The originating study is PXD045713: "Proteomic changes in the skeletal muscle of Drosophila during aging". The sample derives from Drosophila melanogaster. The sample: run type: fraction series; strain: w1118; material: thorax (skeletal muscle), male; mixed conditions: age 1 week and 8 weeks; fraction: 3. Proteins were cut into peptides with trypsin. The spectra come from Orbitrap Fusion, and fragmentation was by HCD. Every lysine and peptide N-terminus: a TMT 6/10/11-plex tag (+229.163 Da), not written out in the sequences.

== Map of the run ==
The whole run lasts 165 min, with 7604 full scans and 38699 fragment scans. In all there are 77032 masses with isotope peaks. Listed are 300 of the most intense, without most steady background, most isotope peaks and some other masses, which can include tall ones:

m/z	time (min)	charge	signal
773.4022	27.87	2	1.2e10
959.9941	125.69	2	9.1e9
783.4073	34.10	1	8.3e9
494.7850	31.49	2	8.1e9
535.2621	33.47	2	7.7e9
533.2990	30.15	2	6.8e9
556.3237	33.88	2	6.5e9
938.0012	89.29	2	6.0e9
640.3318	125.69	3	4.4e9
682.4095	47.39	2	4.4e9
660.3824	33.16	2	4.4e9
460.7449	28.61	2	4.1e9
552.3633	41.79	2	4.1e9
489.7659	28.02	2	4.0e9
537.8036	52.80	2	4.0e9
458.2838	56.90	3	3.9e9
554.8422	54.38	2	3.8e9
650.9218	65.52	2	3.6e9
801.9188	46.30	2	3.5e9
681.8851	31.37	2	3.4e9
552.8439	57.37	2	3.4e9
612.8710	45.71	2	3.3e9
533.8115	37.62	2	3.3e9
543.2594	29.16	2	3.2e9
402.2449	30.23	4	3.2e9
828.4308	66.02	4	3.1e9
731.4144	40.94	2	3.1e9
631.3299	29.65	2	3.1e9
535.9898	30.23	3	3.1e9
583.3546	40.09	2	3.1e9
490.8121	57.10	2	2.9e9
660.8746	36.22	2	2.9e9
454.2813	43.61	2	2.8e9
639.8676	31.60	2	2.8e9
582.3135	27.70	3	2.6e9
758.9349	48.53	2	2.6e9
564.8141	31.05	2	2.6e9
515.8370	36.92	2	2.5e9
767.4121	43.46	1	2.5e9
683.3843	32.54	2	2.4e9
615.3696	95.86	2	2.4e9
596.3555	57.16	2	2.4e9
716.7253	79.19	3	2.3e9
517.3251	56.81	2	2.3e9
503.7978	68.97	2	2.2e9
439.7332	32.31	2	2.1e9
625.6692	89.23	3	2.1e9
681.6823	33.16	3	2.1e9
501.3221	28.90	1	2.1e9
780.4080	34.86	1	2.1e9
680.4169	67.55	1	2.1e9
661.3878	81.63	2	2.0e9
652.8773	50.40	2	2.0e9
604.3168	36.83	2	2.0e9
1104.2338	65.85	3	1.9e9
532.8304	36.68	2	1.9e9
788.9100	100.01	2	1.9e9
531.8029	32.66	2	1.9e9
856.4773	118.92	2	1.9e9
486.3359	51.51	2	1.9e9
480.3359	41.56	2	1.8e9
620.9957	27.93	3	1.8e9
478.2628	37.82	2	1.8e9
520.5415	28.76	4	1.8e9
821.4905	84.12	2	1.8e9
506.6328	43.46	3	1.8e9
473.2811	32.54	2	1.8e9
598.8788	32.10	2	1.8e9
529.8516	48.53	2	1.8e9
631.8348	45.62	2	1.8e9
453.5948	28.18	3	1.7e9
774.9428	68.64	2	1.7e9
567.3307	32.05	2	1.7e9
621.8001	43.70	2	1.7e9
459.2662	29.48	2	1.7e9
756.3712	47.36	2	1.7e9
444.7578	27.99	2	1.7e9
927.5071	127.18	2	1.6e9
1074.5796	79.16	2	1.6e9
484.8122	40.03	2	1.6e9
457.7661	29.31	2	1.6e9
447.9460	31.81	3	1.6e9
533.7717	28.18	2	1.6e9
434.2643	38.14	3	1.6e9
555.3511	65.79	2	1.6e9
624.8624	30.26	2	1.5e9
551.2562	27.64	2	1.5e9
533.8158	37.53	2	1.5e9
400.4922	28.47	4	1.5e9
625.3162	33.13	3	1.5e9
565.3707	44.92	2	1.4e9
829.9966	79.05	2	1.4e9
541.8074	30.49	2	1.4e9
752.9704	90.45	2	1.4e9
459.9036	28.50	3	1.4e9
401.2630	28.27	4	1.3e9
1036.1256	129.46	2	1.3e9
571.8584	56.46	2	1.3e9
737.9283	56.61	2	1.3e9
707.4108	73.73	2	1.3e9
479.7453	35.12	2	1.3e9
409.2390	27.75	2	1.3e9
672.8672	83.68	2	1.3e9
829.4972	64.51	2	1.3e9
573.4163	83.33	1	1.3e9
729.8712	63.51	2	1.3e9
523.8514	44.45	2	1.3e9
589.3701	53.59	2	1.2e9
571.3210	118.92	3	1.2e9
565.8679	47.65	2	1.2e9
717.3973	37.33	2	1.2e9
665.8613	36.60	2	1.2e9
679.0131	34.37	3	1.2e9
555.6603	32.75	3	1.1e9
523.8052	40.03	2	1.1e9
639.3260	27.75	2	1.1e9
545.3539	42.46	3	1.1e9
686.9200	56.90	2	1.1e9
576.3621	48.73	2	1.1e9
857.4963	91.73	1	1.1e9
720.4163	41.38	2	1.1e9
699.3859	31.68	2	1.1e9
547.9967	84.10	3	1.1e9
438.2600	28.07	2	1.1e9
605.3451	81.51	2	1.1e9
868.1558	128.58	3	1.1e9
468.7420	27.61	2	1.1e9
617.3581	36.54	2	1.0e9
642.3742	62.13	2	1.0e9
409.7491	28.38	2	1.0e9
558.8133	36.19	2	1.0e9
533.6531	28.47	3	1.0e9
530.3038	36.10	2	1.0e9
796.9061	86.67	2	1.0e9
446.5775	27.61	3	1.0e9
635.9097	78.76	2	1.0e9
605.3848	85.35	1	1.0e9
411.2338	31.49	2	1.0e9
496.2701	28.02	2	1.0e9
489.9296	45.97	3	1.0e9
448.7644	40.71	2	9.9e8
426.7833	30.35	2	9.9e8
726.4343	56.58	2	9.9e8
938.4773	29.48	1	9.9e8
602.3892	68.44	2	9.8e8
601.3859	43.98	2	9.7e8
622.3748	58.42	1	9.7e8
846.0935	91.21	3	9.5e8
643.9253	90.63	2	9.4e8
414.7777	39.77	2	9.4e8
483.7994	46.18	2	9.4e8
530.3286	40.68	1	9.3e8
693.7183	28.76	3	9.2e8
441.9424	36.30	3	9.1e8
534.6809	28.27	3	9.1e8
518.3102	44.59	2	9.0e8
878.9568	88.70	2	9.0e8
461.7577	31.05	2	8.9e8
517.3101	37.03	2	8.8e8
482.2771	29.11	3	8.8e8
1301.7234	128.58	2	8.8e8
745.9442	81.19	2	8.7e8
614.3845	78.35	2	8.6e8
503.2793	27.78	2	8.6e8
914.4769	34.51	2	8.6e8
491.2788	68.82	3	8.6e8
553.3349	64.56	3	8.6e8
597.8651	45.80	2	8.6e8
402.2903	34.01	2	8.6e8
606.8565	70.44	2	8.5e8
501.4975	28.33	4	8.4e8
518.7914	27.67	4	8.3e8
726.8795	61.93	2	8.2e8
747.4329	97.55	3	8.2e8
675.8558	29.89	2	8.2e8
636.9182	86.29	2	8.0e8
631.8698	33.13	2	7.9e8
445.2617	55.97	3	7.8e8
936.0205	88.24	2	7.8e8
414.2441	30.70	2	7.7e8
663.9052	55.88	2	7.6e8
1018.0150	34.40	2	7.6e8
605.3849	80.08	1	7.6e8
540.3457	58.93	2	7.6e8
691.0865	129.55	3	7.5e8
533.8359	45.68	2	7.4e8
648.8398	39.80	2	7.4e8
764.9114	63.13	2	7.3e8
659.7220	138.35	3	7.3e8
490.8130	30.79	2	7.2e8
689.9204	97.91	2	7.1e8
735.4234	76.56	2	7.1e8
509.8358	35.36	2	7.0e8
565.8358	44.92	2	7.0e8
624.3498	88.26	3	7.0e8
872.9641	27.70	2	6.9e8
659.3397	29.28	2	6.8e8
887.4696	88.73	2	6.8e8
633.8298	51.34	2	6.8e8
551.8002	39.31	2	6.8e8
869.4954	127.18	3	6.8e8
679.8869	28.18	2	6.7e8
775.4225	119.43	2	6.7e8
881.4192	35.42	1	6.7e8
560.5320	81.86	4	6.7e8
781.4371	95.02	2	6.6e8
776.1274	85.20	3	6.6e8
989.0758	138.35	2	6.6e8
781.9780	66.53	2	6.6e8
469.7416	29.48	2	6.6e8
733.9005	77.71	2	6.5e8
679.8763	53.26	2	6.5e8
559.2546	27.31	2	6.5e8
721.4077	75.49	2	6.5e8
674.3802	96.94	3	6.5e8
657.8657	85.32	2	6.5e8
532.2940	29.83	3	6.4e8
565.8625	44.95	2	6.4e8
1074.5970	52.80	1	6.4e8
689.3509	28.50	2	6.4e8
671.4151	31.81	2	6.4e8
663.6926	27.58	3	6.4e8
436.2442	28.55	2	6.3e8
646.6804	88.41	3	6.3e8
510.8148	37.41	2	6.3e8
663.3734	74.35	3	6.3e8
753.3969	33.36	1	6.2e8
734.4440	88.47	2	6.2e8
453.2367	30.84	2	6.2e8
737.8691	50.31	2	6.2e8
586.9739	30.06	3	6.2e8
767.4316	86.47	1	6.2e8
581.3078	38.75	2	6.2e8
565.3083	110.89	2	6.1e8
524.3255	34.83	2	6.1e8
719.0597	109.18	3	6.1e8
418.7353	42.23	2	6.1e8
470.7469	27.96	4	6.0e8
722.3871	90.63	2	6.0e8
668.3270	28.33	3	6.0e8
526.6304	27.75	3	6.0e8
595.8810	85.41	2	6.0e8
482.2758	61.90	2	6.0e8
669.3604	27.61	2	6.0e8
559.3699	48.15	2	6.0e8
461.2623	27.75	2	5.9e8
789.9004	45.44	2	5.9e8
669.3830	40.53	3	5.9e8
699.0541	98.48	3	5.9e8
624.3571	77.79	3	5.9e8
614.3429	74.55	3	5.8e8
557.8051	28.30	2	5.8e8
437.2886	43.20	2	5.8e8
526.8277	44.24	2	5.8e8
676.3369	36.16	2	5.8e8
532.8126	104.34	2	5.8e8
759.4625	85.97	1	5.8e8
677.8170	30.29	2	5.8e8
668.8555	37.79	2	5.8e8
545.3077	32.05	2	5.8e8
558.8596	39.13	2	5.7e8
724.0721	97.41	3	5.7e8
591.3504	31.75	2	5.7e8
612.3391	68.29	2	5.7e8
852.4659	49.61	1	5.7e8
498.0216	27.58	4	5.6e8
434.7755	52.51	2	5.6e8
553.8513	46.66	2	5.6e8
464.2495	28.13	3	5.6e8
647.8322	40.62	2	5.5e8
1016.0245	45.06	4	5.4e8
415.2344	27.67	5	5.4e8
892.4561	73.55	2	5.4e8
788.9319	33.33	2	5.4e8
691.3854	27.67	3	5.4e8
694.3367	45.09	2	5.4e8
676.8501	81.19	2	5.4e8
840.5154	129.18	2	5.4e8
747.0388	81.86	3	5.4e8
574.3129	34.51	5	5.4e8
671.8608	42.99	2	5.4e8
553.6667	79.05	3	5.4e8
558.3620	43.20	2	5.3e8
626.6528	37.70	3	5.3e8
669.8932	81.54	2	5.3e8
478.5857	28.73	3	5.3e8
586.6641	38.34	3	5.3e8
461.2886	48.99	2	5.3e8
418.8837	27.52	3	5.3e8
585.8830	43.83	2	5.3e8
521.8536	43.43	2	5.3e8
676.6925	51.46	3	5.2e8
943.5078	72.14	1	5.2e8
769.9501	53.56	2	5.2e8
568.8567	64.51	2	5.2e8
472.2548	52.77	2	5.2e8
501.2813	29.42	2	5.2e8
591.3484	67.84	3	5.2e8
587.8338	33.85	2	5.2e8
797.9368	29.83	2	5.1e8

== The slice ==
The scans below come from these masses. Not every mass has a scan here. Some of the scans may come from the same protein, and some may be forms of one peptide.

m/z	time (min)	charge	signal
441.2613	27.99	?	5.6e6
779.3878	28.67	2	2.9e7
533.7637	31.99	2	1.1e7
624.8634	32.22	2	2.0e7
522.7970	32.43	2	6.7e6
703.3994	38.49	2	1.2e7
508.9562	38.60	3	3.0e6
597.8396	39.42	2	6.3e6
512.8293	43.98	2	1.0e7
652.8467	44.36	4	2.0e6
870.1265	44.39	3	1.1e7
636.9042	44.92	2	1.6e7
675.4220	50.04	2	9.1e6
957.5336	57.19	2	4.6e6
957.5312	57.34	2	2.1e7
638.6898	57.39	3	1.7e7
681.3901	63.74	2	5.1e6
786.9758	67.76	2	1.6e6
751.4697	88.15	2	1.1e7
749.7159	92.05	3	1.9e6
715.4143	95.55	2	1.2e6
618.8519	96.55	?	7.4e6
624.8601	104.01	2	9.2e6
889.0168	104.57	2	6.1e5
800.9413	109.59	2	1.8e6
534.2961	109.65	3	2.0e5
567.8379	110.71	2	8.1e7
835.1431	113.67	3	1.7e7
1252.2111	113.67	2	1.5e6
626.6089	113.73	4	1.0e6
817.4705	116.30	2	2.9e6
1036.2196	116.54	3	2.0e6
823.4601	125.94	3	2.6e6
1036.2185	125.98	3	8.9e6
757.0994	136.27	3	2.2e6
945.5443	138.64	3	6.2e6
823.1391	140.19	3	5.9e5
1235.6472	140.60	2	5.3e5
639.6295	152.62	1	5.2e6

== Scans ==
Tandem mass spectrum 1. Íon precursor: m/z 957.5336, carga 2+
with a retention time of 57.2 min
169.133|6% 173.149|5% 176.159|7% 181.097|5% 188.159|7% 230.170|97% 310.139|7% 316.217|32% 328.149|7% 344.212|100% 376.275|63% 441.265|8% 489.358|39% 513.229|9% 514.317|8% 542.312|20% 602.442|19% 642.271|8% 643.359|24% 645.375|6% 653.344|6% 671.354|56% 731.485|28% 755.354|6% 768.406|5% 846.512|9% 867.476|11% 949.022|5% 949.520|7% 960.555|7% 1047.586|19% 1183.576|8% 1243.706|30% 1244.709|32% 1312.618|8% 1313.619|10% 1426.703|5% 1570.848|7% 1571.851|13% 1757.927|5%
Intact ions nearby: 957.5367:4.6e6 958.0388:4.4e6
Putative peptide: NPTEPVSNDEIIK
Estimated probability: 99%
Peaks accounted for: 376.275 (y1), 489.358 (y2), 602.442 (y3), 731.485 (y4), 846.512 (y5), 960.555 (y6), 1047.586 (y7), 1243.706 (y9), 1570.848 (y12), 344.212 (b1), 441.265 (b2), 542.312 (b3), 671.354 (b4), 768.406 (b5), 867.476 (b6), 1183.576 (b9), 1312.618 (b10), 653.344 (b4-H2O), 316.217 (a1), 514.317 (a3), 643.359 (a4), 949.022 (precursor-NH3^2), 310.139 (PTE-H2O internal), 328.149 (PTE internal), 513.229 (PVSND internal), 642.271 (PVSNDE internal), 230.170 (whole tag), 949.520 (precursor-NH3^2+i), 1244.709 (y9+i), 1313.619 (b10+i), 1571.851 (y12+i)

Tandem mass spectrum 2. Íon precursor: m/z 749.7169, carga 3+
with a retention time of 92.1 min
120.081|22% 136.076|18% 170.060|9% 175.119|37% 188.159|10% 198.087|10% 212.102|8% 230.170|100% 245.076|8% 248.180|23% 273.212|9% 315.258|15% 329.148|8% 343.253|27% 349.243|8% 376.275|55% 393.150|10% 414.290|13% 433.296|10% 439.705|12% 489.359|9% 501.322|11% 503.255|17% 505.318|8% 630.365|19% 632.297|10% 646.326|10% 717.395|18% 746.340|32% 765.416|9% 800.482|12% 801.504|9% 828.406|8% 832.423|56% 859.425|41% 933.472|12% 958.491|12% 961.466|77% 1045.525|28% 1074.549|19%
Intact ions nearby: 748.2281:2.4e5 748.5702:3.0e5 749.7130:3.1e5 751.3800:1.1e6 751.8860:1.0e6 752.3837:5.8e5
Putative peptide: LASESDELQSVLNEAQER
Estimated probability: 99%
Peaks accounted for: 175.119 (y1), 503.255 (y4), 632.297 (y5), 746.340 (y6), 859.425 (y7), 958.491 (y8), 1045.525 (y9), 343.253 (b1), 414.290 (b2), 501.322 (b3), 630.365 (b4), 717.395 (b5), 832.423 (b6), 961.466 (b7), 1074.549 (b8), 315.258 (a1), 933.472 (a7), 245.076 (DE internal), 230.170 (whole tag)

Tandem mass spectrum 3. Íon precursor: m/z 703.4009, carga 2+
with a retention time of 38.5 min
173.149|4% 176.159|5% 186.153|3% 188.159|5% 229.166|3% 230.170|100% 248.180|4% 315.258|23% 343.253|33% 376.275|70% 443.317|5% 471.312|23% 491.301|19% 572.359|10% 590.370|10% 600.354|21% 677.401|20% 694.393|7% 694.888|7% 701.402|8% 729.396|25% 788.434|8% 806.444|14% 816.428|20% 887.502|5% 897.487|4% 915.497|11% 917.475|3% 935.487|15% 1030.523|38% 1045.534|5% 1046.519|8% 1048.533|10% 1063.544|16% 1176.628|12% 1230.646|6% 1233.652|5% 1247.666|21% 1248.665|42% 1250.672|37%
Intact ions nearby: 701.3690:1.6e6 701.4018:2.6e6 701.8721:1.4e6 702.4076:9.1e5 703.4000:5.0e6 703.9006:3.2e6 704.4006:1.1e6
Putative peptide: LQEESVDK
Estimated probability: 99%
Peaks accounted for: 376.275 (y1), 491.301 (y2), 590.370 (y3), 677.401 (y4), 806.444 (y5), 935.487 (y6), 1063.544 (y7), 343.253 (b1), 471.312 (b2), 600.354 (b3), 729.396 (b4), 816.428 (b5), 915.497 (b6), 1030.523 (b7), 788.434 (y5-H2O), 917.475 (y6-H2O), 1045.534 (y7-H2O), 1046.519 (y7-NH3), 897.487 (b6-H2O), 315.258 (a1), 443.317 (a2), 572.359 (a3), 701.402 (a4), 887.502 (a6), 694.393 (precursor-H2O^2), 694.888 (precursor-NH3^2), 230.170 (whole tag)

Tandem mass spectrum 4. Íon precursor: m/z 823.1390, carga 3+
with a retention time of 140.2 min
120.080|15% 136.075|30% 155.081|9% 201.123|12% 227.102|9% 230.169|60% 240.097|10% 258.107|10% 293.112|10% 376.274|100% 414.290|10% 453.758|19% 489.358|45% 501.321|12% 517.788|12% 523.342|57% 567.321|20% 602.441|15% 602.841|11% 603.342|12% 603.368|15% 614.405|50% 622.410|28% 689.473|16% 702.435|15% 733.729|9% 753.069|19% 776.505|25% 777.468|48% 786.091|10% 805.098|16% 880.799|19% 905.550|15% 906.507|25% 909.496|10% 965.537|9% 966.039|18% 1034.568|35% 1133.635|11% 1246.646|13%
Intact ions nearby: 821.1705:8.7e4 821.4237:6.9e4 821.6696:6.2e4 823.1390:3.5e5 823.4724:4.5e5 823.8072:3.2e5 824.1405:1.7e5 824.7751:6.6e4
Putative peptide: AISIYEQVAASSLESSLLK
Estimated probability: 99%
Peaks accounted for: 376.274 (y1), 489.358 (y2), 602.441 (y3), 689.473 (y4), 776.505 (y5), 905.550 (y6), 414.290 (b2), 501.321 (b3), 614.405 (b4), 777.468 (b5), 906.507 (b6), 1034.568 (b7), 1133.635 (b8), 201.123 (IS internal), 240.097 (EQ-H2O internal), 258.107 (EQ internal), 293.112 (YE internal), 136.075 (imm. Y), 230.169 (whole tag)

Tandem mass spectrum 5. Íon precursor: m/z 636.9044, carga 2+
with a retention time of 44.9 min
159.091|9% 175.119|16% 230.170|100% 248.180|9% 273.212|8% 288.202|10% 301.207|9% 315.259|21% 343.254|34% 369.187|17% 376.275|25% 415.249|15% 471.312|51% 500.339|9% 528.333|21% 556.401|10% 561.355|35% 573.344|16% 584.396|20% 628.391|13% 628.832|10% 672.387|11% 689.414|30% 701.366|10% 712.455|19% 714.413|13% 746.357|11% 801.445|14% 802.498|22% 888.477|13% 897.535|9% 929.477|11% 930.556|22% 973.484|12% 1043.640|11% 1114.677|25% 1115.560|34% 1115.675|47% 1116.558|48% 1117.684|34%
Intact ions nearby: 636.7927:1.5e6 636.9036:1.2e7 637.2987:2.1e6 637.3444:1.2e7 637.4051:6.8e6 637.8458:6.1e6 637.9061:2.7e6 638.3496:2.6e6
Putative peptide: LQIQGQK
Estimated probability: 75%
Peaks accounted for: 376.275 (y1), 561.355 (y3), 689.414 (y4), 802.498 (y5), 930.556 (y6), 343.254 (b1), 471.312 (b2), 584.396 (b3), 712.455 (b4), 897.535 (b6), 672.387 (y4-NH3), 315.259 (a1), 556.401 (a3), 628.391 (precursor-NH3^2), 230.170 (whole tag)

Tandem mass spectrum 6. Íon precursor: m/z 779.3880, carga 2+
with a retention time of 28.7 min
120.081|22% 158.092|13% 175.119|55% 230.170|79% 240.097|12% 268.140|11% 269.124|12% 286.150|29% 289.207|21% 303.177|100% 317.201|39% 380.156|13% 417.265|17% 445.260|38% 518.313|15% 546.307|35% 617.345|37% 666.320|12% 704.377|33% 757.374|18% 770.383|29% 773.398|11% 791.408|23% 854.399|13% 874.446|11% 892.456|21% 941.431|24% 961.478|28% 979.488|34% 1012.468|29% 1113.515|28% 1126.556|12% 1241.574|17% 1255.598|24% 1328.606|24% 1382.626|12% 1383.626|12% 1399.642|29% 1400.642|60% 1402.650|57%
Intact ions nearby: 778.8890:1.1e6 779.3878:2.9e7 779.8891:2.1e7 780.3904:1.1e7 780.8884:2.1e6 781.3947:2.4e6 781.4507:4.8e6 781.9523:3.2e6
Putative peptide: SQTASSTSFEQR
Estimated probability: 99%
Peaks accounted for: 175.119 (y1), 303.177 (y2), 666.320 (y5), 854.399 (y7), 941.431 (y8), 1012.468 (y9), 1113.515 (y10), 1241.574 (y11), 317.201 (b1), 445.260 (b2), 546.307 (b3), 617.345 (b4), 704.377 (b5), 791.408 (b6), 892.456 (b7), 979.488 (b8), 1126.556 (b9), 1255.598 (b10), 158.092 (y1-NH3), 286.150 (y2-NH3), 773.398 (b6-H2O), 874.446 (b7-H2O), 961.478 (b8-H2O), 289.207 (a1), 417.265 (a2), 518.313 (a3), 770.383 (precursor-H2O^2), 120.081 (imm. F), 230.170 (whole tag)

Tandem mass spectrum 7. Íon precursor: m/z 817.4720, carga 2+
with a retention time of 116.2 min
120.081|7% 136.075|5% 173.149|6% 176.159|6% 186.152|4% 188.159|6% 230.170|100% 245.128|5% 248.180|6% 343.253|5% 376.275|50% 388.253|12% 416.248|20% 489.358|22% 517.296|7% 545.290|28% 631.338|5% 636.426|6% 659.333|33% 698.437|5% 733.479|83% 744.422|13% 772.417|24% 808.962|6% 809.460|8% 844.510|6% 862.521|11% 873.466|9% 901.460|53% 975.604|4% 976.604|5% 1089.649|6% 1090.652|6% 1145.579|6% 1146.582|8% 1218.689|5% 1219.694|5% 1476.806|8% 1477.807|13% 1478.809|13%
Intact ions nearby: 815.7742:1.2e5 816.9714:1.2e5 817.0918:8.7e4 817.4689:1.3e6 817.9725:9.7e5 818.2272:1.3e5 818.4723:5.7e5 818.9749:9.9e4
Putative peptide: WENLEPFLK
Estimated probability: 99%
Peaks accounted for: 376.275 (y1), 489.358 (y2), 636.426 (y3), 733.479 (y4), 862.521 (y5), 975.604 (y6), 1089.649 (y7), 1218.689 (y8), 416.248 (b1), 545.290 (b2), 659.333 (b3), 772.417 (b4), 901.460 (b5), 1145.579 (b7), 844.510 (y5-H2O), 388.253 (a1), 517.296 (a2), 631.338 (a3), 744.422 (a4), 873.466 (a5), 808.962 (precursor-NH3^2), 245.128 (PF internal), 120.081 (imm. F), 230.170 (whole tag), 809.460 (precursor-NH3^2+i), 976.604 (y6+i), 1090.652 (y7+i), 1146.582 (b7+i), 1219.694 (y8+i)

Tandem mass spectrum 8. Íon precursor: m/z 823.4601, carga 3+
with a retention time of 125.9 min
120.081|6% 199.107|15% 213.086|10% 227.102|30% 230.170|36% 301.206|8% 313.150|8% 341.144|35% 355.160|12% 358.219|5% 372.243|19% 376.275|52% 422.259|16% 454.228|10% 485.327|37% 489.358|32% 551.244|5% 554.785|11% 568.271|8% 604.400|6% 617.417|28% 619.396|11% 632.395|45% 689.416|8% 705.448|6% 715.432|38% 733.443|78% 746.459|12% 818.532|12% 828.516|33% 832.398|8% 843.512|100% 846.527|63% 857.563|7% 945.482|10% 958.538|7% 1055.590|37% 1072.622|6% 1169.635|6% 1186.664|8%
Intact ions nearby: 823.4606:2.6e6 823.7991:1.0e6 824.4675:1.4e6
Putative peptide: AALFTLPENLNPDPEQLK
Estimated probability: 99%
Peaks accounted for: 376.275 (y1), 489.358 (y2), 617.417 (y3), 746.459 (y4), 843.512 (y5), 422.259 (y5^2), 958.538 (y6), 1055.590 (y7), 1169.635 (y8), 301.206 (b1), 372.243 (b2), 485.327 (b3), 632.395 (b4), 733.443 (b5), 846.527 (b6), 1072.622 (b8), 1186.664 (b9), 715.432 (b5-H2O), 828.516 (b6-H2O), 604.400 (a4), 705.448 (a5), 818.532 (a6), 199.107 (PE-CO internal), 213.086 (PD internal), 227.102 (PE internal), 341.144 (PEN internal), 355.160 (PEQ internal), 454.228 (LPEN internal), 568.271 (PENLN internal), 120.081 (imm. F), 230.170 (whole tag)

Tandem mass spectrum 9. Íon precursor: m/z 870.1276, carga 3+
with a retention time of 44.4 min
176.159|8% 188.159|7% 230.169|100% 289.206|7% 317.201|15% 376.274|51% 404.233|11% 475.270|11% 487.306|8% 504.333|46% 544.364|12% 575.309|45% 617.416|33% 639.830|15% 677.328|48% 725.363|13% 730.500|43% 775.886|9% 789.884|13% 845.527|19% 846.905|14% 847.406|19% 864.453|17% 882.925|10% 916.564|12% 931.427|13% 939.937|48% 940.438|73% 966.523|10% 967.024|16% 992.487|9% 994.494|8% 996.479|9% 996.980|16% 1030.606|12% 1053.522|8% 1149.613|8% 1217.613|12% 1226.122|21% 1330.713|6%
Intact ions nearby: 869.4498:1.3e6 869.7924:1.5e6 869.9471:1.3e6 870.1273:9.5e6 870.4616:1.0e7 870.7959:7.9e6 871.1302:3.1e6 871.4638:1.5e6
Putative peptide: SSASDKDEGNENADLLQK
Estimated probability: 99%
Peaks accounted for: 376.274 (y1), 504.333 (y2), 617.416 (y3), 730.500 (y4), 845.527 (y5), 916.564 (y6), 1030.606 (y7), 1330.713 (y10), 966.523 (y13^2), 317.201 (b1), 404.233 (b2), 475.270 (b3), 677.328 (b5), 1149.613 (b7), 575.309 (b7^2), 639.830 (b8^2), 725.363 (b10^2), 789.884 (b11^2), 846.905 (b12^2), 939.937 (b14^2), 996.479 (b15^2), 487.306 (y2-NH3), 931.427 (b14-NH3^2), 289.206 (a1), 864.453 (precursor-NH3^3), 230.169 (whole tag), 847.406 (b12^2+i), 940.438 (b14^2+i), 967.024 (y13^2+i), 996.980 (b15^2+i)

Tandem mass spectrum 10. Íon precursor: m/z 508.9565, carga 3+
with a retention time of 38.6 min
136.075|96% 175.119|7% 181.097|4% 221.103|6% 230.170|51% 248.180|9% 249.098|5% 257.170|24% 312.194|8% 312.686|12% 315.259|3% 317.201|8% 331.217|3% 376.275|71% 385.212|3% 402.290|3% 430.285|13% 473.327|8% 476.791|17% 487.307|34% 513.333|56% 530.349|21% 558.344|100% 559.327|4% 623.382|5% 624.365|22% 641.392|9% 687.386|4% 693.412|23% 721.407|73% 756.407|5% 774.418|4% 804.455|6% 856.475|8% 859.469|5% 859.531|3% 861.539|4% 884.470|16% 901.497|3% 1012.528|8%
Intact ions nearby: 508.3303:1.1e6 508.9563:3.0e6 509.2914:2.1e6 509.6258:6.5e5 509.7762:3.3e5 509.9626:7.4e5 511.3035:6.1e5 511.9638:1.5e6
Putative peptide: SLGAYYQHK
Estimated probability: 99%
Peaks accounted for: 376.275 (y1), 513.333 (y2), 257.170 (y2^2), 641.392 (y3), 804.455 (y4), 317.201 (b1), 430.285 (b2), 487.307 (b3), 558.344 (b4), 721.407 (b5), 884.470 (b6), 1012.528 (b7), 623.382 (y3-H2O), 624.365 (y3-NH3), 312.686 (y3-NH3^2), 402.290 (a2), 530.349 (a4), 693.412 (a5), 856.475 (a6), 136.075 (imm. Y), 230.170 (whole tag)

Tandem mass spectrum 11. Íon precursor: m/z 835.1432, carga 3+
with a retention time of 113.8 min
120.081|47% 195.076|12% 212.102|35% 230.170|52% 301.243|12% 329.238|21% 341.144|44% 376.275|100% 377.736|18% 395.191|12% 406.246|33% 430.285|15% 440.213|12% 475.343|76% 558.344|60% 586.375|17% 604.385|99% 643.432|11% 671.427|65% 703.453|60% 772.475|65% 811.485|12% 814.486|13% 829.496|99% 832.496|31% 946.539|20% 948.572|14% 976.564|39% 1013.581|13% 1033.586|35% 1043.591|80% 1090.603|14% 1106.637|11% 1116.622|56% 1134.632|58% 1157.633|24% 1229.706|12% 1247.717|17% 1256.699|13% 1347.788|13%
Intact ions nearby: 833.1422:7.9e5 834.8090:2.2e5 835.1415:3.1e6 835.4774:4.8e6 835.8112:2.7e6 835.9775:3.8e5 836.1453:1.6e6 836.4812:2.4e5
Putative peptide: VTQLTGFGTIVNPNEVEVK
Estimated probability: 99%
Peaks accounted for: 376.275 (y1), 475.343 (y2), 604.385 (y3), 703.453 (y4), 832.496 (y5), 946.539 (y6), 1043.591 (y7), 1157.633 (y8), 1256.699 (y9), 329.238 (b1), 430.285 (b2), 558.344 (b3), 671.427 (b4), 772.475 (b5), 829.496 (b6), 976.564 (b7), 1033.586 (b8), 1134.632 (b9), 1247.717 (b10), 586.375 (y3-H2O), 814.486 (y5-H2O), 811.485 (b6-H2O), 1116.622 (b9-H2O), 1229.706 (b10-H2O), 301.243 (a1), 643.432 (a4), 948.572 (a7), 1106.637 (a9), 212.102 (NP internal), 341.144 (PNE internal), 440.213 (PNEV internal), 120.081 (imm. F), 230.170 (whole tag)

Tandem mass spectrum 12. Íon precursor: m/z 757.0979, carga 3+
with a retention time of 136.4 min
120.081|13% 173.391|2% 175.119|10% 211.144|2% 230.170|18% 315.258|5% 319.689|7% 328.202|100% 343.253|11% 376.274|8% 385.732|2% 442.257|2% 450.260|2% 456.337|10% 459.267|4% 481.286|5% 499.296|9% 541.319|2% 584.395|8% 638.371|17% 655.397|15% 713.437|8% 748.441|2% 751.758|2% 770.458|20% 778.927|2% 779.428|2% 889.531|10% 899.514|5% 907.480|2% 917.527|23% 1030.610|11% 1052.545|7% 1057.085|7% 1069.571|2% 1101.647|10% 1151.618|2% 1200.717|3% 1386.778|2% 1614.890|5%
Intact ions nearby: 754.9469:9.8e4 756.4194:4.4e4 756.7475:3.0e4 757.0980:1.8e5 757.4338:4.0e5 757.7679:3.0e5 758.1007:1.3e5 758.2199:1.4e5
Putative peptide: LLQEGFLAVGELDPLNRR
Estimated probability: 99%
Peaks accounted for: 175.119 (y1), 655.397 (y5), 328.202 (y5^2), 442.257 (y7^2), 1069.571 (y9), 778.927 (y14^2), 907.480 (y16^2), 343.253 (b1), 456.337 (b2), 584.395 (b3), 713.437 (b4), 770.458 (b5), 917.527 (b6), 1030.610 (b7), 1101.647 (b8), 1200.717 (b9), 1386.778 (b11), 1614.890 (b13), 541.319 (y4-NH3), 638.371 (y5-NH3), 319.689 (y5-NH3^2), 1052.545 (y9-NH3), 1151.618 (y10-NH3), 899.514 (b6-H2O), 315.258 (a1), 889.531 (a6), 211.144 (PL internal), 481.286 (PLNR internal), 120.081 (imm. F), 230.170 (whole tag), 779.428 (y14^2+i)

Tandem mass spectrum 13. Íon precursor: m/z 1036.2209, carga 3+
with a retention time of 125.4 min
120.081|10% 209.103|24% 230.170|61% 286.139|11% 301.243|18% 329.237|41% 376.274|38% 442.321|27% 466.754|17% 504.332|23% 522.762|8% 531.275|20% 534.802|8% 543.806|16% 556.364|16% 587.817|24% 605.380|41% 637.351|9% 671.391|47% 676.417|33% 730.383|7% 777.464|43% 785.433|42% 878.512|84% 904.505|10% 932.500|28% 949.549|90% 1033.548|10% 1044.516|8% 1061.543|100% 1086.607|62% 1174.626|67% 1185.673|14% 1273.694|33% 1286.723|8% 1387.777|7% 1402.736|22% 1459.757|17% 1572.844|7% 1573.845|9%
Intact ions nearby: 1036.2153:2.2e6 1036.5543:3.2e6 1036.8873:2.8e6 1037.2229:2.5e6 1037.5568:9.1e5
Putative peptide: VINDNFEIVEGLM[+15.9949]TTVHATTATQK
Estimated probability: 99%
Peaks accounted for: 376.274 (y1), 504.332 (y2), 605.380 (y3), 676.417 (y4), 777.464 (y5), 878.512 (y6), 949.549 (y7), 1086.607 (y8), 543.806 (y8^2), 1185.673 (y9), 1286.723 (y10), 1387.777 (y11), 329.237 (b1), 442.321 (b2), 556.364 (b3), 671.391 (b4), 785.433 (b5), 932.500 (b6), 1061.543 (b7), 1174.626 (b8), 1273.694 (b9), 1402.736 (b10), 1459.757 (b11), 1572.844 (b12), 534.802 (y8-H2O^2), 1044.516 (b7-NH3), 301.243 (a1), 904.505 (a6), 1033.548 (a7), 209.103 (HA internal), 286.139 (VEG internal), 120.081 (imm. F), 230.170 (whole tag), 1573.845 (b12+i)

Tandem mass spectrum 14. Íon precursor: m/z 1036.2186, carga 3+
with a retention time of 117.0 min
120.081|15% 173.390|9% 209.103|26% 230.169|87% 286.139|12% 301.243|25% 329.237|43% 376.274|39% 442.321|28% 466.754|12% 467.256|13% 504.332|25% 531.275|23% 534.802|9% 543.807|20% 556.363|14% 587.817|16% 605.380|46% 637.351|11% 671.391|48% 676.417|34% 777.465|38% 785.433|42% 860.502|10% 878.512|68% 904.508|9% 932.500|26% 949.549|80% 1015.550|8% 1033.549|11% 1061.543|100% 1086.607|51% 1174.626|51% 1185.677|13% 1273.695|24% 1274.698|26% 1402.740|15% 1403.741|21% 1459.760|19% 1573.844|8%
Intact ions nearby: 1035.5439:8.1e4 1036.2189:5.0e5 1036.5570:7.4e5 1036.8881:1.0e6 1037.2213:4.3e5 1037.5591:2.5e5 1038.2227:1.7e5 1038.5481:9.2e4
The same precursor as scan 13, but 8 min earlier. Shared peaks include scan 13's y3, y4, y5, y6, y7, y8, y8^2 and y9.
Putative peptide: VINDNFEIVEGLM[+15.9949]TTVHATTATQK
Estimated probability: 99%
Peaks accounted for: 376.274 (y1), 504.332 (y2), 605.380 (y3), 676.417 (y4), 777.465 (y5), 878.512 (y6), 949.549 (y7), 1086.607 (y8), 543.807 (y8^2), 1185.677 (y9), 329.237 (b1), 442.321 (b2), 556.363 (b3), 671.391 (b4), 785.433 (b5), 932.500 (b6), 1061.543 (b7), 1174.626 (b8), 1273.695 (b9), 1402.740 (b10), 1459.760 (b11), 860.502 (y6-H2O), 534.802 (y8-H2O^2), 301.243 (a1), 904.508 (a6), 1033.549 (a7), 209.103 (HA internal), 286.139 (VEG internal), 120.081 (imm. F), 230.169 (whole tag), 1274.698 (b9+i), 1403.741 (b10+i)

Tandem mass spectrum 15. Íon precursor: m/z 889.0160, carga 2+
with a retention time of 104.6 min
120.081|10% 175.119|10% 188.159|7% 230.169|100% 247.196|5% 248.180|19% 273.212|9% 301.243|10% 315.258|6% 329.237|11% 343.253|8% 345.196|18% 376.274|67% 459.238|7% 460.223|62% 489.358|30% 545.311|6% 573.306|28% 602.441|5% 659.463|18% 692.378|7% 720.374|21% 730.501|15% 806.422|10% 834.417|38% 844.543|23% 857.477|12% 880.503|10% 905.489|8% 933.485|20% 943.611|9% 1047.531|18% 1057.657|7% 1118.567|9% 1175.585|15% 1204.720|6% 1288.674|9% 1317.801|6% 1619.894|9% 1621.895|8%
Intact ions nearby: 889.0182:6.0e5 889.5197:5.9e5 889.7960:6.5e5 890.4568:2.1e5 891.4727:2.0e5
Putative peptide: DDLFNVNAGIIK
Estimated probability: 99%
Peaks accounted for: 376.274 (y1), 489.358 (y2), 602.441 (y3), 659.463 (y4), 730.501 (y5), 844.543 (y6), 943.611 (y7), 1057.657 (y8), 1204.720 (y9), 1317.801 (y10), 345.196 (b1), 460.223 (b2), 573.306 (b3), 720.374 (b4), 834.417 (b5), 933.485 (b6), 1047.531 (b7), 1118.567 (b8), 1175.585 (b9), 1288.674 (b10), 545.311 (a3), 692.378 (a4), 806.422 (a5), 905.489 (a6), 880.503 (precursor-NH3^2), 120.081 (imm. F), 230.169 (whole tag)

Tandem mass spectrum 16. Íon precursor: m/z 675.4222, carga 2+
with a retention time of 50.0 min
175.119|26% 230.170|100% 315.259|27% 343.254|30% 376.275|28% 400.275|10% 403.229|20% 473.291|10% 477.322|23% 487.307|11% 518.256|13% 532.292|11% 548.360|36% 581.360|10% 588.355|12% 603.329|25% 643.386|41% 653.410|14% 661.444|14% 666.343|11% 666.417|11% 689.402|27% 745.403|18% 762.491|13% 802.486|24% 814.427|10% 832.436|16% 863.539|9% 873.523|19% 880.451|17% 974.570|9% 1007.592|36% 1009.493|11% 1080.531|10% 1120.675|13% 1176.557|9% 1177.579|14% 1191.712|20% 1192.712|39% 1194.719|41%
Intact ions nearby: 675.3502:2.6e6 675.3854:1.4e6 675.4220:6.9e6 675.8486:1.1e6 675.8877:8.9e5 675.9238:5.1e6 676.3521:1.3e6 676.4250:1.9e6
Putative peptide: IGSTTIATK
Estimated probability: 99%
Peaks accounted for: 376.275 (y1), 477.322 (y2), 548.360 (y3), 661.444 (y4), 762.491 (y5), 863.539 (y6), 1007.592 (y8), 343.254 (b1), 400.275 (b2), 487.307 (b3), 588.355 (b4), 689.402 (b5), 802.486 (b6), 873.523 (b7), 974.570 (b8), 315.259 (a1), 666.417 (precursor-H2O^2), 230.170 (whole tag)

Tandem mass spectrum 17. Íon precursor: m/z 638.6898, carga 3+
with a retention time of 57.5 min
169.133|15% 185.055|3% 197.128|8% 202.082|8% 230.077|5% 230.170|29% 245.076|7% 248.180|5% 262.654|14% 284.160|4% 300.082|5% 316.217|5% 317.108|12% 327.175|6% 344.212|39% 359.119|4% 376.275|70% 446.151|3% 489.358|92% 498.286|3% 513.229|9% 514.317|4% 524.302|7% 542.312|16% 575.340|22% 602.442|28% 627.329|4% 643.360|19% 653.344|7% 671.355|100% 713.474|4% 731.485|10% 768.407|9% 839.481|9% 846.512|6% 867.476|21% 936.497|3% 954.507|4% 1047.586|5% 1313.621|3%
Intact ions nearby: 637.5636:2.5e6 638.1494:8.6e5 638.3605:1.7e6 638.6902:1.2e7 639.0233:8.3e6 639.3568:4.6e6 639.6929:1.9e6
The same neutral mass as scan 1, in a different charge state and at about the same time. Recurring here: that scan's b5, b6, y1, y2, y3, y4, y5 and y7.
Putative peptide: NPTEPVSNDEIIK
Estimated probability: 99%
Peaks accounted for: 376.275 (y1), 489.358 (y2), 602.442 (y3), 731.485 (y4), 846.512 (y5), 1047.586 (y7), 524.302 (y7^2), 344.212 (b1), 542.312 (b3), 671.355 (b4), 768.407 (b5), 867.476 (b6), 954.507 (b7), 713.474 (y4-H2O), 653.344 (b4-H2O), 936.497 (b7-H2O), 316.217 (a1), 514.317 (a3), 643.360 (a4), 839.481 (a6), 169.133 (PV-CO internal), 197.128 (PV internal), 202.082 (SN internal), 230.077 (ND internal), 245.076 (DE internal), 284.160 (PVS internal), 317.108 (SND internal), 359.119 (NDE internal), 446.151 (SNDE internal), 513.229 (PVSND internal), 230.170 (whole tag)

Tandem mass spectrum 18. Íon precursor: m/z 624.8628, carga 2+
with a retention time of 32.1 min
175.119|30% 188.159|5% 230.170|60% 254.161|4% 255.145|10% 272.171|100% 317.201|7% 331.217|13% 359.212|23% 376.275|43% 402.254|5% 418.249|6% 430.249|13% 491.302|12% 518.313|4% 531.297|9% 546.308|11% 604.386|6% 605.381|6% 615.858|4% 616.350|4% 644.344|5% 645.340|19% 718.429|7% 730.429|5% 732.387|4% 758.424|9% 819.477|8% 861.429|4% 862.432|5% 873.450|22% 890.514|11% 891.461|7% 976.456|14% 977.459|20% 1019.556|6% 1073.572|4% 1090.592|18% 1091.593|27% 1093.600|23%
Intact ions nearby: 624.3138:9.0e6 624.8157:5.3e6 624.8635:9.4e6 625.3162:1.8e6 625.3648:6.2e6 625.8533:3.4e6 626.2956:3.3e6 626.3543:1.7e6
Putative peptide: EATNIDK
Estimated probability: 99%
Peaks accounted for: 376.275 (y1), 491.302 (y2), 604.386 (y3), 718.429 (y4), 819.477 (y5), 890.514 (y6), 359.212 (b1), 430.249 (b2), 531.297 (b3), 645.340 (b4), 758.424 (b5), 873.450 (b6), 331.217 (a1), 402.254 (a2), 730.429 (a5), 615.858 (precursor-H2O^2), 616.350 (precursor-NH3^2), 230.170 (whole tag)

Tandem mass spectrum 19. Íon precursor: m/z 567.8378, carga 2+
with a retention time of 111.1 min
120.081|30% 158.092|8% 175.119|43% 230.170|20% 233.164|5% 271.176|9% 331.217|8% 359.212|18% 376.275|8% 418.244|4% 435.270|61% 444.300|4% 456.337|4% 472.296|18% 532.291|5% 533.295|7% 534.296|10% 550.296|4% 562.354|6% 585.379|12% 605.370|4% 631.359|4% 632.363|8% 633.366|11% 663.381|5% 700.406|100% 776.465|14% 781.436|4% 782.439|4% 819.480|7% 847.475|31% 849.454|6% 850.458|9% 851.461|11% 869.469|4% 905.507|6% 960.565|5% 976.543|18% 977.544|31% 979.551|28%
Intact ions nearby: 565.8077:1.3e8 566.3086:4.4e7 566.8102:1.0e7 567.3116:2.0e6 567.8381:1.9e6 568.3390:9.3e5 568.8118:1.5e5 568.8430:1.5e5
Putative peptide: ELIDFIR
Estimated probability: 60%
Runners-up: ELLDFLR, 35%
Peaks accounted for, taking the likeliest candidate: 175.119 (y1), 435.270 (y3), 550.296 (y4), 663.381 (y5), 776.465 (y6), 359.212 (b1), 472.296 (b2), 585.379 (b3), 700.406 (b4), 847.475 (b5), 960.565 (b6), 158.092 (y1-NH3), 271.176 (y2-NH3), 418.244 (y3-NH3), 532.291 (y4-H2O), 331.217 (a1), 444.300 (a2), 819.480 (a5), 120.081 (imm. F), 230.170 (whole tag)

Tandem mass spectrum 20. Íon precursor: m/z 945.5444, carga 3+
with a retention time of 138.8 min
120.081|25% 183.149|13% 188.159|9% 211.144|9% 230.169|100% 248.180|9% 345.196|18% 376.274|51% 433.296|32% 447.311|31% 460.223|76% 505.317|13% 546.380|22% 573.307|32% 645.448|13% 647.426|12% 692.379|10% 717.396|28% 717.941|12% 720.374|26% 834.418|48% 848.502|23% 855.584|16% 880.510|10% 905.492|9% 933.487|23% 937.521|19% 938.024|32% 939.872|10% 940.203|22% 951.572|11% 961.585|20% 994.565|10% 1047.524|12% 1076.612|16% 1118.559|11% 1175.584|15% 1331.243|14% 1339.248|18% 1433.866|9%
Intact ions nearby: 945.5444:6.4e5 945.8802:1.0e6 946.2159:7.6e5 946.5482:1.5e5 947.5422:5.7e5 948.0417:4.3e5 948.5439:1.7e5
Relative to scan 15, this peptide measures about 1057.59 Da heavier. Shared peaks include that scan's b3, b4, b5, b6, b7, b8, b9 and y1.
Putative peptide: DDLFNVNAGIIKDISNSIAK
Estimated probability: 99%
Peaks accounted for: 376.274 (y1), 447.311 (y2), 647.426 (y4), 848.502 (y6), 961.585 (y7), 1076.612 (y8), 1433.866 (y9), 951.572 (y14^2), 345.196 (b1), 460.223 (b2), 573.307 (b3), 720.374 (b4), 834.418 (b5), 933.487 (b6), 1047.524 (b7), 1118.559 (b8), 1175.584 (b9), 937.521 (b13^2), 692.379 (a4), 905.492 (a6), 939.872 (precursor-NH3^3), 120.081 (imm. F), 230.169 (whole tag), 938.024 (b13^2+i), 940.203 (precursor-NH3^3+i)

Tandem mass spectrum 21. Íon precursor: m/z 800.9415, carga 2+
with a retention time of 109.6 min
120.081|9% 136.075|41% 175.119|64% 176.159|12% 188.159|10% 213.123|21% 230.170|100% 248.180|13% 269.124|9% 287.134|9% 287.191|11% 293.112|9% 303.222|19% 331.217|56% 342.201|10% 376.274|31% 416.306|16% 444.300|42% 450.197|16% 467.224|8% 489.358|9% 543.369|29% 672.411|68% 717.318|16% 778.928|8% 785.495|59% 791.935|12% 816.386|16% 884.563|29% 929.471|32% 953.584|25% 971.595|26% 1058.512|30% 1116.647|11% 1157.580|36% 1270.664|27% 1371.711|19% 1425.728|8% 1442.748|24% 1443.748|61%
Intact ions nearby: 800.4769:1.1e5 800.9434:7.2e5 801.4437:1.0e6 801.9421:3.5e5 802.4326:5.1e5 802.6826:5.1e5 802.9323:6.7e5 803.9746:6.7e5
Putative peptide: TIVELVSYYER
Estimated probability: 99%
Peaks accounted for: 175.119 (y1), 467.224 (y3), 717.318 (y5), 816.386 (y6), 929.471 (y7), 1058.512 (y8), 1157.580 (y9), 1270.664 (y10), 331.217 (b1), 444.300 (b2), 543.369 (b3), 672.411 (b4), 785.495 (b5), 884.563 (b6), 971.595 (b7), 287.134 (y2-NH3), 450.197 (y3-NH3), 953.584 (b7-H2O), 1116.647 (b8-H2O), 303.222 (a1), 416.306 (a2), 791.935 (precursor-H2O^2), 293.112 (YE internal), 342.201 (IVE internal), 136.075 (imm. Y), 230.170 (whole tag)

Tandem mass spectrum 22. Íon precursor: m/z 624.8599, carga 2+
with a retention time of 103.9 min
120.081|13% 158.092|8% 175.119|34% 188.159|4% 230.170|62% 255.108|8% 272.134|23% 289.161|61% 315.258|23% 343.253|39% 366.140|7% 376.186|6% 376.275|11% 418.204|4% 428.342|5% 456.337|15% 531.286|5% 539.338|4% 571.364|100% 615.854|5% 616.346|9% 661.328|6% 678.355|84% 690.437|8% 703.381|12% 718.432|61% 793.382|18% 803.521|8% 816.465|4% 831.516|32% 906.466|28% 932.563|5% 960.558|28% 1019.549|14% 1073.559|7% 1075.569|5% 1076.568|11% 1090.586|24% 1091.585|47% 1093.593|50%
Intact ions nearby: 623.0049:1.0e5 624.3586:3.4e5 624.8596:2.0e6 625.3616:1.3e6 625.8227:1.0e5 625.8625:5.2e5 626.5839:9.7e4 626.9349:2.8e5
Putative peptide: LIDFLENR
Estimated probability: 99%
Peaks accounted for: 175.119 (y1), 289.161 (y2), 418.204 (y3), 531.286 (y4), 678.355 (y5), 793.382 (y6), 906.466 (y7), 343.253 (b1), 456.337 (b2), 571.364 (b3), 718.432 (b4), 831.516 (b5), 960.558 (b6), 158.092 (y1-NH3), 272.134 (y2-NH3), 661.328 (y5-NH3), 315.258 (a1), 428.342 (a2), 690.437 (a4), 803.521 (a5), 932.563 (a6), 615.854 (precursor-H2O^2), 616.346 (precursor-NH3^2), 376.186 (IDF internal), 120.081 (imm. F), 230.170 (whole tag)

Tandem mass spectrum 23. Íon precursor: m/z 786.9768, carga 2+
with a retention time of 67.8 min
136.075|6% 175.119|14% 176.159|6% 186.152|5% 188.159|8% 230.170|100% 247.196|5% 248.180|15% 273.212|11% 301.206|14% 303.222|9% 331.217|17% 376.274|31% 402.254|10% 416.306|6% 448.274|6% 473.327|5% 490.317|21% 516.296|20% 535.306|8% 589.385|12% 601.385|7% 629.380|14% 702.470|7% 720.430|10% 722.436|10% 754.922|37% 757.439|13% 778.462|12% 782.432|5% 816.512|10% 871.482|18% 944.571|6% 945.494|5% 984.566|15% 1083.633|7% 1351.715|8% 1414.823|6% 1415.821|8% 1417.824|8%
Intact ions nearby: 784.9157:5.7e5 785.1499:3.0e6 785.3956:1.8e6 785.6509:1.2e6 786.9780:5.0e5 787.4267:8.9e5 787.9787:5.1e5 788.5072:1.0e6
Putative peptide: TANLQNLVNK
Estimated probability: 99%
Peaks accounted for: 376.274 (y1), 490.317 (y2), 589.385 (y3), 702.470 (y4), 816.512 (y5), 944.571 (y6), 331.217 (b1), 402.254 (b2), 516.296 (b3), 629.380 (b4), 757.439 (b5), 871.482 (b6), 984.566 (b7), 1083.633 (b8), 303.222 (a1), 601.385 (a4), 778.462 (precursor-NH3^2), 230.170 (whole tag)

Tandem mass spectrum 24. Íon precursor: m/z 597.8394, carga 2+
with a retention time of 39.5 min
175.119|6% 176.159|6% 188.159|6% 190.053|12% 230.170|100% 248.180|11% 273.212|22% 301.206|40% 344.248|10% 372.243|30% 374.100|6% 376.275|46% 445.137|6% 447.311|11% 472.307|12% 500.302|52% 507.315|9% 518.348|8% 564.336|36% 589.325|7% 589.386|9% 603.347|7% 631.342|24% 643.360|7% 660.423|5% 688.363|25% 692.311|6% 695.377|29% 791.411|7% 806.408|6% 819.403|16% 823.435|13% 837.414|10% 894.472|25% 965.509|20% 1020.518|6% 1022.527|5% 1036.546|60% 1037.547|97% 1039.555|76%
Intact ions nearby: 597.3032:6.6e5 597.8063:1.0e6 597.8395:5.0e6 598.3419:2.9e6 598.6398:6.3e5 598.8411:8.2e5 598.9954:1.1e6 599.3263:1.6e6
Putative peptide: AAQMGMK
Estimated probability: 99%
Peaks accounted for: 376.275 (y1), 507.315 (y2), 564.336 (y3), 695.377 (y4), 823.435 (y5), 894.472 (y6), 301.206 (b1), 372.243 (b2), 500.302 (b3), 631.342 (b4), 688.363 (b5), 819.403 (b6), 806.408 (y5-NH3), 273.212 (a1), 344.248 (a2), 472.307 (a3), 603.347 (a4), 791.411 (a6), 589.325 (precursor-NH3^2), 230.170 (whole tag)

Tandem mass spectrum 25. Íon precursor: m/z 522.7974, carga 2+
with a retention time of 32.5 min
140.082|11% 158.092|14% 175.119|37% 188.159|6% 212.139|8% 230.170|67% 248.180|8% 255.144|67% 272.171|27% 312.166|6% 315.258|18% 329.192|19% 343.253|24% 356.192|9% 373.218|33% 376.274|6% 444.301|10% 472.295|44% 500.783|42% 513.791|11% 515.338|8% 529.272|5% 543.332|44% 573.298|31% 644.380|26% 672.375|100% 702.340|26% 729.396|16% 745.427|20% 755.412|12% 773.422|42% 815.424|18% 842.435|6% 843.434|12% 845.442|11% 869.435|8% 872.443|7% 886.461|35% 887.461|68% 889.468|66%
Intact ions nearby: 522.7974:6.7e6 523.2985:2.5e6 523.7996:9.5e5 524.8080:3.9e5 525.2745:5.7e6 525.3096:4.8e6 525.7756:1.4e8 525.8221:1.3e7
Putative peptide: LEAETPR
Estimated probability: 99%
Peaks accounted for: 175.119 (y1), 272.171 (y2), 373.218 (y3), 573.298 (y5), 702.340 (y6), 343.253 (b1), 472.295 (b2), 543.332 (b3), 672.375 (b4), 773.422 (b5), 158.092 (y1-NH3), 255.144 (y2-NH3), 356.192 (y3-NH3), 755.412 (b5-H2O), 315.258 (a1), 444.301 (a2), 515.338 (a3), 644.380 (a4), 745.427 (a5), 513.791 (precursor-H2O^2), 230.170 (whole tag)

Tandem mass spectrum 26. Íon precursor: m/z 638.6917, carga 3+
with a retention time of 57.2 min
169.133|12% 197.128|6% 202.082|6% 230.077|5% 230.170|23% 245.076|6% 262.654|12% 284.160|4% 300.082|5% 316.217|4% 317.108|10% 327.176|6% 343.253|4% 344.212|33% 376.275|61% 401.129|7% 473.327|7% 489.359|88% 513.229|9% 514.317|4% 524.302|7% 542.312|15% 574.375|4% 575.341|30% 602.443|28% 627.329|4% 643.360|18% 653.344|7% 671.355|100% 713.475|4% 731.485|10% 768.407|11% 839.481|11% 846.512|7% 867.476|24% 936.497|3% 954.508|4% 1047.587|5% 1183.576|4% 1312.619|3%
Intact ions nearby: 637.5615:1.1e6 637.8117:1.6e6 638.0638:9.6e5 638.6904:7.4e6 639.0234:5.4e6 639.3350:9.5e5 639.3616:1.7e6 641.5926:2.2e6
Same neutral mass as scan 1, at another charge and at about the same time. Shared peaks include that scan's b9, b10, y1, y2, y3, y4, y5 and y7.
Putative peptide: NPTEPVSNDEIIK
Estimated probability: 99%
Peaks accounted for: 376.275 (y1), 489.359 (y2), 602.443 (y3), 731.485 (y4), 846.512 (y5), 1047.587 (y7), 524.302 (y7^2), 344.212 (b1), 542.312 (b3), 671.355 (b4), 768.407 (b5), 867.476 (b6), 954.508 (b7), 1183.576 (b9), 1312.619 (b10), 713.475 (y4-H2O), 653.344 (b4-H2O), 936.497 (b7-H2O), 316.217 (a1), 514.317 (a3), 643.360 (a4), 839.481 (a6), 169.133 (PV-CO internal), 197.128 (PV internal), 202.082 (SN internal), 230.077 (ND internal), 245.076 (DE internal), 284.160 (PVS internal), 317.108 (SND internal), 513.229 (PVSND internal), 230.170 (whole tag)

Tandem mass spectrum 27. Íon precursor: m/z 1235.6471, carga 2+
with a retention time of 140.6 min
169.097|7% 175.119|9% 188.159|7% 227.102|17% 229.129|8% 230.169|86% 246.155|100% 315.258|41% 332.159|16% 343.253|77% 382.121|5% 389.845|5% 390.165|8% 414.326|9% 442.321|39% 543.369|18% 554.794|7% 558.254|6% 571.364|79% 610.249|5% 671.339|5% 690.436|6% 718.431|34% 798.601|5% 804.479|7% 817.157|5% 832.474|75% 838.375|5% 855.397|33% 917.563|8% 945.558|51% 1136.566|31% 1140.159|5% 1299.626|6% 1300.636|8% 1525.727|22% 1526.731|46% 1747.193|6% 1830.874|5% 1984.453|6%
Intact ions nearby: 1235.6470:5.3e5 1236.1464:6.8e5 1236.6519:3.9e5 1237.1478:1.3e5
Putative peptide: LVEFNLPEYPALPSFYDAR
Estimated probability: 99%
Peaks accounted for: 175.119 (y1), 246.155 (y2), 855.397 (y7), 1136.566 (y10), 1299.626 (y11), 1525.727 (y13), 343.253 (b1), 442.321 (b2), 571.364 (b3), 718.431 (b4), 832.474 (b5), 945.558 (b6), 229.129 (y2-NH3), 838.375 (y7-NH3), 315.258 (a1), 414.326 (a2), 543.369 (a3), 690.436 (a4), 804.479 (a5), 917.563 (a6), 169.097 (PA internal), 227.102 (PE internal), 332.159 (YPA internal), 390.165 (PEY internal), 558.254 (PEYPA internal), 610.249 (PSFYD internal), 671.339 (PEYPAL internal), 230.169 (whole tag), 1300.636 (y11+i)

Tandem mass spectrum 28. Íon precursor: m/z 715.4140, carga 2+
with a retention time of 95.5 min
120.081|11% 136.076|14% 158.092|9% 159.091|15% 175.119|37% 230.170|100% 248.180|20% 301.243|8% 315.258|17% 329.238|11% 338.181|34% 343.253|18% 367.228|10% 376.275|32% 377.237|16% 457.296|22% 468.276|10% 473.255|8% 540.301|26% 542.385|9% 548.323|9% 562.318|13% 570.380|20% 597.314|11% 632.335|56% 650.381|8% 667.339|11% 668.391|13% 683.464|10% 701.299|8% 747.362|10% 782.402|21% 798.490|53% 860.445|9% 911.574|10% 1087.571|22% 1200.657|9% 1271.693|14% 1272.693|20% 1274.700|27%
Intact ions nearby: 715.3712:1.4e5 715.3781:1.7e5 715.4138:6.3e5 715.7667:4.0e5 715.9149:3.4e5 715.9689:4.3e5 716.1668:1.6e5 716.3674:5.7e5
Putative peptide: LNLIDLAGSER
Estimated probability: 99%
Peaks accounted for: 175.119 (y1), 632.335 (y6), 747.362 (y7), 860.445 (y8), 1087.571 (y10), 343.253 (b1), 457.296 (b2), 570.380 (b3), 683.464 (b4), 798.490 (b5), 911.574 (b6), 158.092 (y1-NH3), 315.258 (a1), 542.385 (a3), 230.170 (whole tag)

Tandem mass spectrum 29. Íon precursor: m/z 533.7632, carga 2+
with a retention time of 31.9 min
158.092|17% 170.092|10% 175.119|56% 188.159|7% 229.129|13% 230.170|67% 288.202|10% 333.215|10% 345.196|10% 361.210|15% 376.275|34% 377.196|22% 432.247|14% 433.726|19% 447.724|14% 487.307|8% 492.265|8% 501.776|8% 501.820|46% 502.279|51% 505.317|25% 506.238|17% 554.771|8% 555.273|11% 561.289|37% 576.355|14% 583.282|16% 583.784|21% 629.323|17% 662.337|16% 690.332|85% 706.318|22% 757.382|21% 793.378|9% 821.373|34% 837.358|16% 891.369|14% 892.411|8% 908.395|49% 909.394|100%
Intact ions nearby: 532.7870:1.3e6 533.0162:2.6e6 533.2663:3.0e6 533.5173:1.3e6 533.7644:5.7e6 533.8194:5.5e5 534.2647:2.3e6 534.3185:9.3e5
Putative peptide: MAEEMAR
Estimated probability: 99%
Peaks accounted for: 175.119 (y1), 377.196 (y3), 506.238 (y4), 706.318 (y6), 361.210 (b1), 432.247 (b2), 561.289 (b3), 690.332 (b4), 821.373 (b5), 892.411 (b6), 158.092 (y1-NH3), 229.129 (y2-NH3), 333.215 (a1), 662.337 (a4), 793.378 (a5), 230.170 (whole tag)

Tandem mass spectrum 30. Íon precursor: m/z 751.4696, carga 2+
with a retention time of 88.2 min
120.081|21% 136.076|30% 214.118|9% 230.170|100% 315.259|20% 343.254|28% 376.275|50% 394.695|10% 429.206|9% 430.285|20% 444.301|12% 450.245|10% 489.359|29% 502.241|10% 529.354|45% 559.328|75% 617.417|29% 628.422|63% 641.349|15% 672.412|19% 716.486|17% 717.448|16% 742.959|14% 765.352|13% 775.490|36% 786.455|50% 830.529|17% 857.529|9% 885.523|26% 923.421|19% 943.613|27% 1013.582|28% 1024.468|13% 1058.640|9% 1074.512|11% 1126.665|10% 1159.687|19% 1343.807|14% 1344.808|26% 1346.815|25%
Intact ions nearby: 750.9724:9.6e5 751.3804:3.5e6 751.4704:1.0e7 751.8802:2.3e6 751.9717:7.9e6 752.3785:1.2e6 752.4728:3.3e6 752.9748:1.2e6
Putative peptide: LTDLNVQLK
Estimated probability: 99%
Peaks accounted for: 376.275 (y1), 489.359 (y2), 617.417 (y3), 716.486 (y4), 830.529 (y5), 943.613 (y6), 1058.640 (y7), 1159.687 (y8), 343.254 (b1), 444.301 (b2), 559.328 (b3), 672.412 (b4), 786.455 (b5), 885.523 (b6), 1013.582 (b7), 1126.665 (b8), 315.259 (a1), 857.529 (a6), 742.959 (precursor-NH3^2), 214.118 (NV internal), 230.170 (whole tag)

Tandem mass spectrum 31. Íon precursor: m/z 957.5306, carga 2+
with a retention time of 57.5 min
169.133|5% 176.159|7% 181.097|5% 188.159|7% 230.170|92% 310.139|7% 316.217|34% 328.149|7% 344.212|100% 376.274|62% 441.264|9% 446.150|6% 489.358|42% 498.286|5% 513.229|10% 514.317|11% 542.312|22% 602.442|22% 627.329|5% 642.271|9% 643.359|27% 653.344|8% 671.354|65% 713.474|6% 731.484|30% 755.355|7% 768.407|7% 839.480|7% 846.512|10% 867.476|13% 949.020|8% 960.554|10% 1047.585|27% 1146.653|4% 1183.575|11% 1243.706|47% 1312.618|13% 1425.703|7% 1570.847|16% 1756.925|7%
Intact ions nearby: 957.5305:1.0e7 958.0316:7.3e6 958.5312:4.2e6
The same neutral mass as scan 17, in a different charge state and at about the same time. The peaks in common include that scan's b5, b6, y1, y2, y3, y4, y5 and y7.
Putative peptide: NPTEPVSNDEIIK
Estimated probability: 99%
Peaks accounted for: 376.274 (y1), 489.358 (y2), 602.442 (y3), 731.484 (y4), 846.512 (y5), 960.554 (y6), 1047.585 (y7), 1146.653 (y8), 1243.706 (y9), 1570.847 (y12), 344.212 (b1), 441.264 (b2), 542.312 (b3), 671.354 (b4), 768.407 (b5), 867.476 (b6), 1183.575 (b9), 1312.618 (b10), 1425.703 (b11), 713.474 (y4-H2O), 653.344 (b4-H2O), 316.217 (a1), 514.317 (a3), 643.359 (a4), 839.480 (a6), 949.020 (precursor-NH3^2), 310.139 (PTE-H2O internal), 328.149 (PTE internal), 446.150 (SNDE internal), 513.229 (PVSND internal), 642.271 (PVSNDE internal), 230.170 (whole tag)

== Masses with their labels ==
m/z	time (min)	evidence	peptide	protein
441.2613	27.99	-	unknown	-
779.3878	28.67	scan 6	SQTASSTSFEQR	Vav
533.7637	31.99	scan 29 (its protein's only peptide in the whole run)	MAEEMAR	Hsp22 (rests on one peptide)
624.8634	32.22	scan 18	EATNIDK	Letm1
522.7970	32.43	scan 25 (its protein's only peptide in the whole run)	LEAETPR	fusl (rests on one peptide)
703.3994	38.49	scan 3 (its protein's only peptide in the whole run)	LQEESVDK	AT07420p (Q7JWU9) (rests on one peptide)
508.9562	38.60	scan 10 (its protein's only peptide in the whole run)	SLGAYYQHK	Snmp1 (rests on one peptide)
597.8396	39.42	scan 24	AAQMGMK	Dld
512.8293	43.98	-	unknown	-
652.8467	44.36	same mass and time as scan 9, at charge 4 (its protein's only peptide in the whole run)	SSASDKDEGNENADLLQK	HDC03057 (Q6IH77) (rests on one peptide)
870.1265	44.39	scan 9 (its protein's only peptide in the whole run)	SSASDKDEGNENADLLQK	HDC03057 (Q6IH77) (rests on one peptide)
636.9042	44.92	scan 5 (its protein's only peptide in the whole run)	LQIQGQK (uncertain)	Bmcp, if the peptide is right (rests on one peptide)
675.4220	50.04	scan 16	IGSTTIATK	mip120
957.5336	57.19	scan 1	NPTEPVSNDEIIK	Letm1
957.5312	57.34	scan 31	NPTEPVSNDEIIK	Letm1
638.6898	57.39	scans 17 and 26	NPTEPVSNDEIIK	Letm1
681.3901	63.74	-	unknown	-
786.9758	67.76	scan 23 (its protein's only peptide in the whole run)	TANLQNLVNK	cnn (rests on one peptide)
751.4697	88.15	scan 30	LTDLNVQLK	mip120
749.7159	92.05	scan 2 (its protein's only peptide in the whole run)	LASESDELQSVLNEAQER	Aatf (rests on one peptide)
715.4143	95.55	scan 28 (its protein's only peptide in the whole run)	LNLIDLAGSER	Klp68D (rests on one peptide)
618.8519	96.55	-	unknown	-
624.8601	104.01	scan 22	LIDFLENR	mahe
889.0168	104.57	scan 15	DDLFNVNAGIIK	Mdh2
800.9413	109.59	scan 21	TIVELVSYYER	Vav
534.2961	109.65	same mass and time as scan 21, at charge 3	TIVELVSYYER	Vav
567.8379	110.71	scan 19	ELIDFIR (I or L uncertain)	P5CDh1
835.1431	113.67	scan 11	VTQLTGFGTIVNPNEVEVK	Dld
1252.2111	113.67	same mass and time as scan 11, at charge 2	VTQLTGFGTIVNPNEVEVK	Dld
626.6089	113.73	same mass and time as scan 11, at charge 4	VTQLTGFGTIVNPNEVEVK	Dld
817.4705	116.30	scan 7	WENLEPFLK	mahe
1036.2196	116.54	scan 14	VINDNFEIVEGLM[+15.9949]TTVHATTATQK	Gapdh2 (or a close relative)
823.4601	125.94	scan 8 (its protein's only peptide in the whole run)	AALFTLPENLNPDPEQLK	RH33377p (Q9VTY5) (rests on one peptide)
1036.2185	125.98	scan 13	VINDNFEIVEGLM[+15.9949]TTVHATTATQK	Gapdh2 (or a close relative)
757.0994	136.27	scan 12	LLQEGFLAVGELDPLNRR	CG7766
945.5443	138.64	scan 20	DDLFNVNAGIIKDISNSIAK	Mdh2
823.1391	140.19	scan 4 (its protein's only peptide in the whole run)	AISIYEQVAASSLESSLLK	alphaSnap (rests on one peptide)
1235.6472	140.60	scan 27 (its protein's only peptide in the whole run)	LVEFNLPEYPALPSFYDAR	Srp54 (rests on one peptide)
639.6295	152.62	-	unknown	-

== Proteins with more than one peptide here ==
- Scans 1, 17, 18, 26 and 31: 2 peptides of Mitochondrial proton/calcium exchanger protein (Letm1, P91927). These scans cover residues 323-335 and 722-728 of its 1013 residues.
- Scans 6 and 21: 2 peptides of Protein vav (Vav, Q9NHV9). These scans cover residues 206-217 and 698-708 of its 793 residues.
- Scans 7 and 22: 2 peptides of RNA helicase (mahe, Q9W3M7). These scans cover residues 191-199 and 373-380 of its 945 residues.
- Scans 11 and 24: 2 peptides of Dihydrolipoyl dehydrogenase (Dld, Q9VVL7). These scans cover residues 56-62 and 143-161 of its 504 residues.
- Scans 15 and 20: 2 peptides of Malate dehydrogenase, mitochondrial (Mdh2, Q9VEB1). These scans cover residues 111-130 of its 336 residues.
- Scans 16 and 30: 2 peptides of Protein lin-54 homolog (mip120, A1Z9E2). These scans cover residues 127-135 and 525-533 of its 950 residues.